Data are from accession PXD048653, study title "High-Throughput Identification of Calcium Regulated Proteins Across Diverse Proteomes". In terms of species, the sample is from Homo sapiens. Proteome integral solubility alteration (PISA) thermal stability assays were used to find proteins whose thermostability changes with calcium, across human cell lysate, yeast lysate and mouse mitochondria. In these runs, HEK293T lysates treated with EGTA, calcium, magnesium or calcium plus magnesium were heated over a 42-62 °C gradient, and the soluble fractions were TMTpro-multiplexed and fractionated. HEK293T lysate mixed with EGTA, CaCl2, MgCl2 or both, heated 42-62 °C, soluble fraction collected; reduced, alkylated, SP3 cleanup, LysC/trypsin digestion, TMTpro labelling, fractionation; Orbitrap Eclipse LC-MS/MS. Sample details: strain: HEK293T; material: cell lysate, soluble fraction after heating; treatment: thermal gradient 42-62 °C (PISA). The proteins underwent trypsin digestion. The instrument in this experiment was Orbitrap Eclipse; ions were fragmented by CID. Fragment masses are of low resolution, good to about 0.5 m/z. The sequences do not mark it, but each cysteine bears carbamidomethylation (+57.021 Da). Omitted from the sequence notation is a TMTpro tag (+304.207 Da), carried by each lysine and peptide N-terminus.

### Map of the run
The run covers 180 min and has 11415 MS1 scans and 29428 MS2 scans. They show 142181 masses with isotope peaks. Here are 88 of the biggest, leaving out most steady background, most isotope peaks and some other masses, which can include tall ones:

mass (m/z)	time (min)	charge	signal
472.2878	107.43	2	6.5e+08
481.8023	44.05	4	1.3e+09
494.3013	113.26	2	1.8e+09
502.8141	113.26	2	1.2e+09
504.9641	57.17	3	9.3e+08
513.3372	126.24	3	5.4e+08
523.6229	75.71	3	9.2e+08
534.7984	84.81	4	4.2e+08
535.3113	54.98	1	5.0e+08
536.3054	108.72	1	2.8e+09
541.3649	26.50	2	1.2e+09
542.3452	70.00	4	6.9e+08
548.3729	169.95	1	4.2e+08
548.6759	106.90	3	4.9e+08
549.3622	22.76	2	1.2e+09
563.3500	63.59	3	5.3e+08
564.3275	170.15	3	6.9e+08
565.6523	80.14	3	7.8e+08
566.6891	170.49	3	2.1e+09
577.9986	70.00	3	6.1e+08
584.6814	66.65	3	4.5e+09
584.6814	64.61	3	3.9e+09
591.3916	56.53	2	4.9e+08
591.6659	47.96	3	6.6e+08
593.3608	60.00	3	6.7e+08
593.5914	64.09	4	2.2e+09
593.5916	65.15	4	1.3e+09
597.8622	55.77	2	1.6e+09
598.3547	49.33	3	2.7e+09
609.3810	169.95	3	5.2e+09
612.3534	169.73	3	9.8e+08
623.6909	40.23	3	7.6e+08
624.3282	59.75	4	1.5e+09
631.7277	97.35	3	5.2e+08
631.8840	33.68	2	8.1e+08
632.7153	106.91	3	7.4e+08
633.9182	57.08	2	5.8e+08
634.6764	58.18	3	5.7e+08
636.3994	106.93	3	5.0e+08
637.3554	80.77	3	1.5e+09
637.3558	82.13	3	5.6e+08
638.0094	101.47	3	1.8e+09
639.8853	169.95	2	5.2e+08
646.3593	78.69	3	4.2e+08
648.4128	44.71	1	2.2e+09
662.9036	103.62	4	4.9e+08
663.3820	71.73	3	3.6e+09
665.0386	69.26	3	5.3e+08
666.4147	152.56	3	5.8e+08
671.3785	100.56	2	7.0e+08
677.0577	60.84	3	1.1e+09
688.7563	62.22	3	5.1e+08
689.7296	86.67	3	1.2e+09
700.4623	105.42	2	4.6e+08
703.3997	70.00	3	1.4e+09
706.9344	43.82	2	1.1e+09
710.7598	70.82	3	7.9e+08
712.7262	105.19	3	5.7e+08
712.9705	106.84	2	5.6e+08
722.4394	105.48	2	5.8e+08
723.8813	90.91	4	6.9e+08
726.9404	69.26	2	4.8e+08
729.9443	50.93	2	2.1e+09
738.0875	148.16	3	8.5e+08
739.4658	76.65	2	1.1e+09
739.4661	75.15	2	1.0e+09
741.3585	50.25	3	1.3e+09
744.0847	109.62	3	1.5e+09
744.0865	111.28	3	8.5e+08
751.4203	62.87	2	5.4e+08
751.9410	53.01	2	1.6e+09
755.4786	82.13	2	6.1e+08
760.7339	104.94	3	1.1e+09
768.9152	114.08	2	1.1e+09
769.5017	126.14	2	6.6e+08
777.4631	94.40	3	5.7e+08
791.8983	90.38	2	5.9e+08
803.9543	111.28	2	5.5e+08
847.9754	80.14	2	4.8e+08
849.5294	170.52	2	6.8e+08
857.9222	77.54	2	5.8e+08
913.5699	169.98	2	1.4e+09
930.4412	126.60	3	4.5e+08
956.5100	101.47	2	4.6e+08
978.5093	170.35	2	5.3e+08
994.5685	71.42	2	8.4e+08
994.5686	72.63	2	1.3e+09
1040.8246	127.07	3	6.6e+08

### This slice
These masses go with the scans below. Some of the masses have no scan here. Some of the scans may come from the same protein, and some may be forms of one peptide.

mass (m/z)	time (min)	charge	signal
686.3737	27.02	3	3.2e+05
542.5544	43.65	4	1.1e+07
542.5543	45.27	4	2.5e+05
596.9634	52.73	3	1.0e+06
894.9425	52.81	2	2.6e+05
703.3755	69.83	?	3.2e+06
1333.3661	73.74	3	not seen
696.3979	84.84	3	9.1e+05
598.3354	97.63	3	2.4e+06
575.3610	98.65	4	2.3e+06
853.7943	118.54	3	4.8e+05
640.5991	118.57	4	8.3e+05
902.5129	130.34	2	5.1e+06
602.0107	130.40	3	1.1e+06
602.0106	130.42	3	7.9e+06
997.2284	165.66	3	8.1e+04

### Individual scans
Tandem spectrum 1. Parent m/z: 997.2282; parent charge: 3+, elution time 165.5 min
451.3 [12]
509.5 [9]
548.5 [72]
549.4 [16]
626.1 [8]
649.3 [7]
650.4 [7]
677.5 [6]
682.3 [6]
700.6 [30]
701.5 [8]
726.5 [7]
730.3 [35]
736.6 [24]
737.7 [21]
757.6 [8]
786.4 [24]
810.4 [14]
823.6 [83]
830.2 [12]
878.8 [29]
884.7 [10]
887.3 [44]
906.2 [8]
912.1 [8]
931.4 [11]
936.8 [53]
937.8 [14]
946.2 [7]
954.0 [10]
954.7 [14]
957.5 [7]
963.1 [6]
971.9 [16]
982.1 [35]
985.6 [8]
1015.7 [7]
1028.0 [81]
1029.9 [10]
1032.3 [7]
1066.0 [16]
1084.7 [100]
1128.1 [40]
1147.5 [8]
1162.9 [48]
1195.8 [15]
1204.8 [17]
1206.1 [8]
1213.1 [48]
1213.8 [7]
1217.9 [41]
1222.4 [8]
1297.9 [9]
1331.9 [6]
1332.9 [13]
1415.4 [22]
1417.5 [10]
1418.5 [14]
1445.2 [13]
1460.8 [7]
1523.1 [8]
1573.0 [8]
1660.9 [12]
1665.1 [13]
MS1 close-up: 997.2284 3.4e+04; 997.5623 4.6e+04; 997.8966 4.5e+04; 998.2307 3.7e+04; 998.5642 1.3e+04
Peak labels: 548.5 (y2 +PK); 736.6 (y4 +ST); 823.6 (y5 +S); 936.8 (y6 +I); 1217.9 (y9 +PAI); 1331.9 (y10 +N); 730.3 (b10++); 786.4 (b11++ +L); 830.2 (b12++ +S); 887.3 (b13++ +N); 1028.0 (b16++ +PAI); 1128.1 (b18++ +IS); 757.6 (y12-H2O++); 1015.7 (b6-H2O); 549.4 (y2 13C); 937.8 (y6 13C)
Plausible peptides: {"FLHMLSNPVDLSNPAIISSTPK": 0.99}

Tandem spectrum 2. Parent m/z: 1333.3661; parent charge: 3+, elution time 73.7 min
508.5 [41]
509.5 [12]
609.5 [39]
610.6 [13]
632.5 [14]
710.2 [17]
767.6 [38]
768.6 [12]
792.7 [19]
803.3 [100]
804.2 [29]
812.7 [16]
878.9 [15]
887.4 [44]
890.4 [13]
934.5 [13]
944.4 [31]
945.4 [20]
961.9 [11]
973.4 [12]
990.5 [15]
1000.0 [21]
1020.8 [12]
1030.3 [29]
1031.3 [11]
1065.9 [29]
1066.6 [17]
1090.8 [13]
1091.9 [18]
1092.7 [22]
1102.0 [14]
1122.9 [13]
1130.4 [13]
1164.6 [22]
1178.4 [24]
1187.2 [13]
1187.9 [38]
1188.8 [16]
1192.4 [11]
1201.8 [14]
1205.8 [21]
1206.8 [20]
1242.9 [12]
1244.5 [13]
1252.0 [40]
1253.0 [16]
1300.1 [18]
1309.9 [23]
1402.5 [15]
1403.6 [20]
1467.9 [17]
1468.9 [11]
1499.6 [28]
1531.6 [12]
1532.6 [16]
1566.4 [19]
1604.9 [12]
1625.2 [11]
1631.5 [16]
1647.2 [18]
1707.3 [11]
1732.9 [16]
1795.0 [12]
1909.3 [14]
Peak labels: 1467.9 (y26++); 1531.6 (y28++ +GA); 1178.4 (b11); 1625.2 (b30++); 1187.2 (y20-H2O++)
Plausible peptides: {"MAAMAVGGAGGSRVSSGRDLN[Deamidated]CVPEIADTLGAVAK": 0.55}

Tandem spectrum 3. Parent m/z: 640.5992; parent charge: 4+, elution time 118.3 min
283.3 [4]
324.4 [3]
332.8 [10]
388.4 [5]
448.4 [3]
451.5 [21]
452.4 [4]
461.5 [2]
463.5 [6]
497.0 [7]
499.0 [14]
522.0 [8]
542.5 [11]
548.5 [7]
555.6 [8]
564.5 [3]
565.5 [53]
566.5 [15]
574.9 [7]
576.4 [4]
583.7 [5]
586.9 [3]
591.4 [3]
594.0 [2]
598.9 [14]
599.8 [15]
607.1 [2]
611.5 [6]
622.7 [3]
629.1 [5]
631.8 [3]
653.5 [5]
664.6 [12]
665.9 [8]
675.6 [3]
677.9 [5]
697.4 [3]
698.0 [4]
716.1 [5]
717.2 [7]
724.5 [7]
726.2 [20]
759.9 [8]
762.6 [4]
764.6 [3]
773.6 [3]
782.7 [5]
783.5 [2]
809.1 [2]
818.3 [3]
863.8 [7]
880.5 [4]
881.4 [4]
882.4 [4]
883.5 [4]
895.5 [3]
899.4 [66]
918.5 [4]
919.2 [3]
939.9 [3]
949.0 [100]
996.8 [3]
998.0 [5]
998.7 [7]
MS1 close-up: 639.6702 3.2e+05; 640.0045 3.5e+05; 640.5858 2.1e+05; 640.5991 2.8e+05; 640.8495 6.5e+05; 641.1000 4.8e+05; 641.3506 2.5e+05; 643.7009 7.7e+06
Peak labels: 451.5 (y1 +K); 565.5 (y2 +N); 664.6 (y3 +V); 332.8 (y3++); 716.1 (y10++); 599.8 (y13+++ +MFS); 764.6 (b5); 895.5 (b6 +M); 522.0 (b7++ +F); 899.4 (b14++); 949.0 (b15++ +V); 564.5 (a3); 452.4 (y1 13C); 566.5 (y2 13C)
Plausible peptides: {"SSLGDMFSPIRDDAVVNK": 0.99}

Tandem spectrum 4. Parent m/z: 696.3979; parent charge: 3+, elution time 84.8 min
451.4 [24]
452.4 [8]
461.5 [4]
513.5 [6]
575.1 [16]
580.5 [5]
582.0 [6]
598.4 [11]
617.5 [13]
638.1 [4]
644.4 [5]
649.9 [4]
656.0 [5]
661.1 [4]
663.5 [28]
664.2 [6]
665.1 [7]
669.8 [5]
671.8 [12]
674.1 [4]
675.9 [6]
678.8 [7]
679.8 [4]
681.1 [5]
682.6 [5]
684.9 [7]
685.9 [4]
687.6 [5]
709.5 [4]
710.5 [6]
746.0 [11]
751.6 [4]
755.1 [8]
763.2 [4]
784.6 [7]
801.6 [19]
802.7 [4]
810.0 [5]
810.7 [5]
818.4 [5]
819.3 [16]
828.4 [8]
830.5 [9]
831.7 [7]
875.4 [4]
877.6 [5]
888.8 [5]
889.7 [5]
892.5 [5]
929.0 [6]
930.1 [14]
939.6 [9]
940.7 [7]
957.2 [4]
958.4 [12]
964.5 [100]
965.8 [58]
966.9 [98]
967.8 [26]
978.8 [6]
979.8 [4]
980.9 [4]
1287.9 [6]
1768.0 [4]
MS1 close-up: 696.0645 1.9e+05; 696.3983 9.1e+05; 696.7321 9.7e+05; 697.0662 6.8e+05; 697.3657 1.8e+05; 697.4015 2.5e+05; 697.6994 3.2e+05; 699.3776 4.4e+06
Peak labels: 451.4 (y1 +K); 801.6 (y4 +PPR); 888.8 (y5 +S); 575.1 (y7++ +FL); 818.4 (y11++); 580.5 (b2 +FQ); 709.5 (b3 +E); 939.6 (b5 +TE); 819.3 (b11++); 687.6 (y3-NH3); 784.6 (y4-NH3); 802.7 (y4 13C); 940.7 (b5 13C)
Plausible peptides: {"FQETEFLSPPRK": 0.99}

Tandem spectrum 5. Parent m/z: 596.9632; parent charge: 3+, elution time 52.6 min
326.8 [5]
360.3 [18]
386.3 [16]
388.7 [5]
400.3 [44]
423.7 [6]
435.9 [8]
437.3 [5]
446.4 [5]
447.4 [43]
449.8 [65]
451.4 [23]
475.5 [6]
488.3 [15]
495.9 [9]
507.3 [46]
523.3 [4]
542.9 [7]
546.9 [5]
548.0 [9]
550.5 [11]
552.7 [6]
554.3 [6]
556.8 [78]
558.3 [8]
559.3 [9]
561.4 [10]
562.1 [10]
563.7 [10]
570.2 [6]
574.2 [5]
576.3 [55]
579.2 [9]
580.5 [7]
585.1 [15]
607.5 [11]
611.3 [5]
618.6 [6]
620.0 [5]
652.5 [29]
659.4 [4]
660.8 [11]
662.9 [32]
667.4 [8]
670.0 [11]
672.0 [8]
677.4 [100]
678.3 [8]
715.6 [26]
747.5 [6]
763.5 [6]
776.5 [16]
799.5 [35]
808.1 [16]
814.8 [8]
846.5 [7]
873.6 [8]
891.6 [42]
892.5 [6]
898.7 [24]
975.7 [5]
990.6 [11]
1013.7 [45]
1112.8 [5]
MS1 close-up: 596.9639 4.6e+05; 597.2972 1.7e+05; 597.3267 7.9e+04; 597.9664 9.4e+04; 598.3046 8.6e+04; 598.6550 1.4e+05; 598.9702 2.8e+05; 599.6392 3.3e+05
Peak labels: 360.3 (y3 +NAR); 447.4 (y4 +S); 576.3 (y5 +E); 677.4 (y6 +T); 776.5 (y7 +V); 891.6 (y8 +D); 446.4 (y8++); 990.6 (y9 +V); 495.9 (y9++); 523.3 (b2 +AM[Oxidation]); 652.5 (b3 +E); 799.5 (b4 +F); 898.7 (b5 +V); 1013.7 (b6 +D); 507.3 (b6++); 1112.8 (b7 +V); 556.8 (b7++); 607.5 (b8++ +T); 672.0 (b9++ +E); 715.6 (b10++ +S); 808.1 (b12++ +NA); 559.3 (y5-NH3); 659.4 (y6-H2O); 873.6 (y8-H2O); 437.3 (y8-H2O++); 548.0 (b7-H2O++); 662.9 (b9-H2O++); 763.5 (b11-H2O++); 678.3 (y6 13C); 892.5 (y8 13C)
Plausible peptides: {"AM[Oxidation]EFVDVTESNAR": 0.99}

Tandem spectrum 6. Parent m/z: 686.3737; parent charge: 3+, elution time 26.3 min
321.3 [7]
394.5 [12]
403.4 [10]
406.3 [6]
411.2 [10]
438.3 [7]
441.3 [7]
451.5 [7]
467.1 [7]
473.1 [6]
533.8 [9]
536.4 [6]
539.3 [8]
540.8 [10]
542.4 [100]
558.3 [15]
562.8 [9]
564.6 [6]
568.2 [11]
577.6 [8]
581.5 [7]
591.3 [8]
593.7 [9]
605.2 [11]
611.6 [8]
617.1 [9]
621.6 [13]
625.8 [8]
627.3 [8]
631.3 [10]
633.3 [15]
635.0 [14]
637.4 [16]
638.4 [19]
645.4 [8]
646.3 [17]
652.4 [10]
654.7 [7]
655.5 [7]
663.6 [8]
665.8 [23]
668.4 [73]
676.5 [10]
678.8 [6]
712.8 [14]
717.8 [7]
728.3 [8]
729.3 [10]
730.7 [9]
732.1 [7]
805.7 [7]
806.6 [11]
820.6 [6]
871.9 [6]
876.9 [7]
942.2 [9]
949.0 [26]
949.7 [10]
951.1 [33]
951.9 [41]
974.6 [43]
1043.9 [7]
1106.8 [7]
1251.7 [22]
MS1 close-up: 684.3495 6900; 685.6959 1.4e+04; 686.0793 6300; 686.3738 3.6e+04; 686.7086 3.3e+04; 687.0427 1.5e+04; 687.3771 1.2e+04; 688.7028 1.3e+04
Peak labels: 542.4 (y9++); 820.6 (y14++); 633.3 (b3 +ISQ); 974.6 (b6 +PED); 942.2 (b14++); 655.5 (y11-H2O++); 712.8 (y12++ or b10-H2O++)
Plausible peptides: {"ISQPEDSRQPNNVIR": 0.90}

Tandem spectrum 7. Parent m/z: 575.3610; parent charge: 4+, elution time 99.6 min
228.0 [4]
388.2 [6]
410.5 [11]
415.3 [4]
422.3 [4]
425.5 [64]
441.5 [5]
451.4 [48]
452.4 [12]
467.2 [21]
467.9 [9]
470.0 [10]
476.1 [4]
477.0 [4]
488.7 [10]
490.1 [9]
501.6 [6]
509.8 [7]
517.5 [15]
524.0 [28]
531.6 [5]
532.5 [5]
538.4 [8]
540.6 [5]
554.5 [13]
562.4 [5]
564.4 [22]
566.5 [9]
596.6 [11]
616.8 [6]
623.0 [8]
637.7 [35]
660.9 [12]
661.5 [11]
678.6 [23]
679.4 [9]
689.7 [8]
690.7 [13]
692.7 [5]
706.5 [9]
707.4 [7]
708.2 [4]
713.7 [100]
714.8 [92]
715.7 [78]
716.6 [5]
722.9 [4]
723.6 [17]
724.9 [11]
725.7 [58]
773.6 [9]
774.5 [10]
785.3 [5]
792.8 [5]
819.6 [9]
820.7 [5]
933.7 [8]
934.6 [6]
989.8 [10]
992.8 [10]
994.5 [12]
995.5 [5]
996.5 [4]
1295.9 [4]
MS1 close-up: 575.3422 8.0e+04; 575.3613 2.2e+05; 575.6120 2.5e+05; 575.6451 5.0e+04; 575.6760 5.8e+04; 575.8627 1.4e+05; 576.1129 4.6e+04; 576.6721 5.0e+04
Peak labels: 451.4 (y1 +K); 425.5 (y4++ +LRE); 490.1 (y5++ +E); 554.5 (y6++ +E); 517.5 (b2 +VI); 596.6 (b5++ +KLE); 660.9 (b6++ +E); 725.7 (b7++ +E); 562.4 (y2-H2O); 452.4 (y1 13C)
Plausible peptides: {"VIKLEEELREK": 0.75}

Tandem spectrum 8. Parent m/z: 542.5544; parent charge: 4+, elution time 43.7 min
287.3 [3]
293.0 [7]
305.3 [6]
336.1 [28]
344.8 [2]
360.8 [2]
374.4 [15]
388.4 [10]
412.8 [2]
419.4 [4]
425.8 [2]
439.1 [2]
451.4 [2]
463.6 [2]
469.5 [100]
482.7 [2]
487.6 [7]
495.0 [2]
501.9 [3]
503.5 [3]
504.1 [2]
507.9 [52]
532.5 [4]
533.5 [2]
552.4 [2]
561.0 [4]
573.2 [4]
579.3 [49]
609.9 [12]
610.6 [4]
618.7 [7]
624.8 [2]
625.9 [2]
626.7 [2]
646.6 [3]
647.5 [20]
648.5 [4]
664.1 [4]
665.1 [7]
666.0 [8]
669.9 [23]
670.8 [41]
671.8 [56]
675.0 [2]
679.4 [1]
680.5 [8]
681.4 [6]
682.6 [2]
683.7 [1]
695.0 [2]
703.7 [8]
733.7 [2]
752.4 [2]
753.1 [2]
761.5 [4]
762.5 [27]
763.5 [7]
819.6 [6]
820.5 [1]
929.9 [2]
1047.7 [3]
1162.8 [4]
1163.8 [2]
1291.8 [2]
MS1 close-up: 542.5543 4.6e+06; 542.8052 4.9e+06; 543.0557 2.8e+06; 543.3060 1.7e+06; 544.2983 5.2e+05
Peak labels: 451.4 (y1 +K); 439.1 (y4++ +RLR); 503.5 (y5++ +E); 561.0 (y6++ +D); 374.4 (y6+++); 618.7 (y7++ +D); 469.5 (y9+++ +GI); 507.9 (y10+++ +D); 419.4 (b1 +N); 532.5 (b2 +L); 647.5 (b3 +D); 762.5 (b4 +D); 819.6 (b5 +G); 1047.7 (b7 +ID); 1162.8 (b8 +D); 646.6 (b9++ +E); 666.0 (y8-H2O++); 533.5 (b2 13C); 648.5 (b3 13C); 763.5 (b4 13C); 820.5 (b5 13C); 1163.8 (b8 13C)
Plausible peptides: {"NLDDGIDDERLRK": 0.99}

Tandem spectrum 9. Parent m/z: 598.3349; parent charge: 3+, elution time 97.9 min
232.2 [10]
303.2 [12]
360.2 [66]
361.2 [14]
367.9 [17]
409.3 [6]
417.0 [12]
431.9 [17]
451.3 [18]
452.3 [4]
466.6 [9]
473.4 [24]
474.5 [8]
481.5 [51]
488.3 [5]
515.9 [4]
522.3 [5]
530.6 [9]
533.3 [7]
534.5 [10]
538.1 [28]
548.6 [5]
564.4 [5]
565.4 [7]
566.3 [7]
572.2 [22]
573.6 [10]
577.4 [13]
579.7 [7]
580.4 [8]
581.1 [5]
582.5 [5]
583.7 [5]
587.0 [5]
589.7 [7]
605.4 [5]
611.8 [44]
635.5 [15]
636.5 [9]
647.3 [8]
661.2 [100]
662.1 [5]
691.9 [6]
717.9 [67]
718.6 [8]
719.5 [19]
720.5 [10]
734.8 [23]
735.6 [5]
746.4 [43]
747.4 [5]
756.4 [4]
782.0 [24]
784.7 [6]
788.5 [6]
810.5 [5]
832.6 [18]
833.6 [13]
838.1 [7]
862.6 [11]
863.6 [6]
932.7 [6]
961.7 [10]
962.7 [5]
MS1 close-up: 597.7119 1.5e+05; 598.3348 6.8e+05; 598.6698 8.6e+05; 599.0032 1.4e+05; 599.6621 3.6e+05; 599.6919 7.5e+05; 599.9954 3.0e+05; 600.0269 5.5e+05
Peak labels: 232.2 (y2 +GR); 303.2 (y3 +A); 473.4 (y5 +LG); 719.5 (y7 +M[Oxidation]V); 832.6 (y8 +L); 417.0 (y8++); 466.6 (y9++ +V); 530.6 (y10++ +Q); 635.5 (b3 +DTN); 862.6 (b5 +VQ); 431.9 (b5++); 961.7 (b6 +V); 481.5 (b6++); 538.1 (b7++ +L); 611.8 (b8++ +M[Oxidation]); 661.2 (b9++ +V); 717.9 (b10++ +L); 746.4 (b11++ +G); 360.2 (y4 or y7++); 474.5 (y5 13C); 720.5 (y7 13C); 863.6 (b5 13C); 962.7 (b6 13C)
Plausible peptides: {"DTNVQVLM[Oxidation]VLGAGR": 0.99}

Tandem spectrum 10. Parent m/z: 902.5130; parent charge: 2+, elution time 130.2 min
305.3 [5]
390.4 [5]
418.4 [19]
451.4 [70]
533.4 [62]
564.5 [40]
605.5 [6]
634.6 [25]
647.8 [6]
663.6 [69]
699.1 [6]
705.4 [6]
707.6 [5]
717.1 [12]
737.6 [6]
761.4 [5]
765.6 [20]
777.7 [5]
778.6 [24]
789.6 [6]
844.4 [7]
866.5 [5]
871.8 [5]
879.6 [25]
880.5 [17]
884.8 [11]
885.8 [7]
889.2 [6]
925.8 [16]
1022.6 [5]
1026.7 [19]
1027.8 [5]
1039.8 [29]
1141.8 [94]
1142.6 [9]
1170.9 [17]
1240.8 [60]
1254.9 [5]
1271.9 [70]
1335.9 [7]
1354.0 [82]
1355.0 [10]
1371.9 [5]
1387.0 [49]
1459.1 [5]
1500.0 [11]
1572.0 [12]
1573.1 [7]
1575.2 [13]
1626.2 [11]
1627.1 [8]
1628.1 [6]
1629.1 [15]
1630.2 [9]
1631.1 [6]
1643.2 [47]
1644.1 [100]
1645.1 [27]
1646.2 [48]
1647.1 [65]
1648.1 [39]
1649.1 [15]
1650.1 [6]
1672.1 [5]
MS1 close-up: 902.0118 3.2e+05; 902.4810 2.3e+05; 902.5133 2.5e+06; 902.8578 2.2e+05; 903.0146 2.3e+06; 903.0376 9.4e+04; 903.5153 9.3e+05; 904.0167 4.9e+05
Peak labels: 451.4 (y1 +K); 564.5 (y2 +I); 663.6 (y3 +V); 778.6 (y4 +D); 925.8 (y5 +F); 1039.8 (y6 +N); 1170.9 (y7 +M); 1271.9 (y8 +T); 1387.0 (y9 +D); 418.4 (b1 +L); 533.4 (b2 +D); 634.6 (b3 +T); 765.6 (b4 +M); 879.6 (b5 +N); 1026.7 (b6 +F); 1141.8 (b7 +D); 1240.8 (b8 +V); 1354.0 (b9 +I); 1254.9 (y8-NH3); 1335.9 (b9-H2O); 390.4 (a1); 737.6 (a4); 880.5 (b5 13C); 1027.8 (b6 13C); 1142.6 (b7 13C); 1355.0 (b9 13C)
Plausible peptides: {"LDTMNFDVIK": 0.99}

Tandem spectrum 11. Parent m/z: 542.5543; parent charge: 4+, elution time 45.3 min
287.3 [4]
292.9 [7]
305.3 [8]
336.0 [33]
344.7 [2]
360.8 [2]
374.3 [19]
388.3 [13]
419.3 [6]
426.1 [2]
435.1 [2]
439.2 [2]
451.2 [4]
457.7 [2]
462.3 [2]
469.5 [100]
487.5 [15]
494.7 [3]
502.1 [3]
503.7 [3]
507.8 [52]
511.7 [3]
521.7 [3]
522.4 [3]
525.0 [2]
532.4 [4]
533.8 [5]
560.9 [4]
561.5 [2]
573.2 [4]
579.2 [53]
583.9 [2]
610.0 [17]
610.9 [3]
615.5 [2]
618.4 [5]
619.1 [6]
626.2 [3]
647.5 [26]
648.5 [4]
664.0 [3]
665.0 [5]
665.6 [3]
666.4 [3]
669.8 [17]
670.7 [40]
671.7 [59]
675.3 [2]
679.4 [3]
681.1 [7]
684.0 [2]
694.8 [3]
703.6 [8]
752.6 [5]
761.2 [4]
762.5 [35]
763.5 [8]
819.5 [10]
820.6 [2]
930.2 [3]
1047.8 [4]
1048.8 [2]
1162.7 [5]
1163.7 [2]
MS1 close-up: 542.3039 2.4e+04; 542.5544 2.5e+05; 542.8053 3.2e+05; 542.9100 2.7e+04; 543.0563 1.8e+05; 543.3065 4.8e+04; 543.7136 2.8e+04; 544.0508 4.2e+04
Same precursor as scan 8, but 2 min later. Shared peaks include that scan's b3, b4, b5, b8, y6++, y6+++, y9+++ and y10+++.
Peak labels: 360.8 (y3++ +LRK); 560.9 (y6++ +DER); 374.3 (y6+++); 469.5 (y9+++ +GID); 761.2 (y10++ +D); 507.8 (y10+++); 419.3 (b1 +N); 532.4 (b2 +L); 647.5 (b3 +D); 762.5 (b4 +D); 819.5 (b5 +G); 1162.7 (b8 +IDD); 648.5 (b3 13C); 763.5 (b4 13C); 820.6 (b5 13C); 1163.7 (b8 13C)
Plausible peptides: {"NLDDGIDDERLRK": 0.99}

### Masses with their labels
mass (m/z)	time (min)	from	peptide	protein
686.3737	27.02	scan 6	ISQPEDSRQPNNVIR	SZRD1
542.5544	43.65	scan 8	NLDDGIDDERLRK	PABPC1 (or a close relative)
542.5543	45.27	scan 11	NLDDGIDDERLRK	PABPC1 (or a close relative)
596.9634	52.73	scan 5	AM[Oxidation]EFVDVTESNAR	GATD1
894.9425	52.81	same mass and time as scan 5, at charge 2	AM[Oxidation]EFVDVTESNAR	GATD1
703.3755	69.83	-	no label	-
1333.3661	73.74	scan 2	MAAMAVGGAGGSRVSSGRDLN[Deamidated]CVPEIADTLGAVAK (uncertain)	PRMT5, if the peptide is right
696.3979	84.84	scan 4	FQETEFLSPPRK	TMPO
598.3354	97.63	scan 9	DTNVQVLM[Oxidation]VLGAGR	PRMT5
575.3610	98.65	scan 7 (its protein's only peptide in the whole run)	VIKLEEELREK (uncertain)	AMOTL1, if the peptide is right (rests on one peptide)
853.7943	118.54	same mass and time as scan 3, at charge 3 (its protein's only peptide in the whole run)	SSLGDMFSPIRDDAVVNK	NEDD1 (rests on one peptide)
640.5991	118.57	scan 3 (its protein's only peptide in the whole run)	SSLGDMFSPIRDDAVVNK	NEDD1 (rests on one peptide)
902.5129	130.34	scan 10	LDTMNFDVIK	PABPC1 (or a close relative)
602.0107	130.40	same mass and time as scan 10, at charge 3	LDTMNFDVIK	PABPC1 (or a close relative)
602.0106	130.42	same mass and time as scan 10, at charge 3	LDTMNFDVIK	PABPC1 (or a close relative)
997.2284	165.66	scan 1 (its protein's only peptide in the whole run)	FLHMLSNPVDLSNPAIISSTPK	RALGAPB (rests on one peptide)

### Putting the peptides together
- Scans 8, 10 and 11: 2 peptides of Polyadenylate-binding protein 1 (PABPC1, P11940). These scans cover residues 69-78 and 300-312 of its 636 residues. Each could also come from a close relative.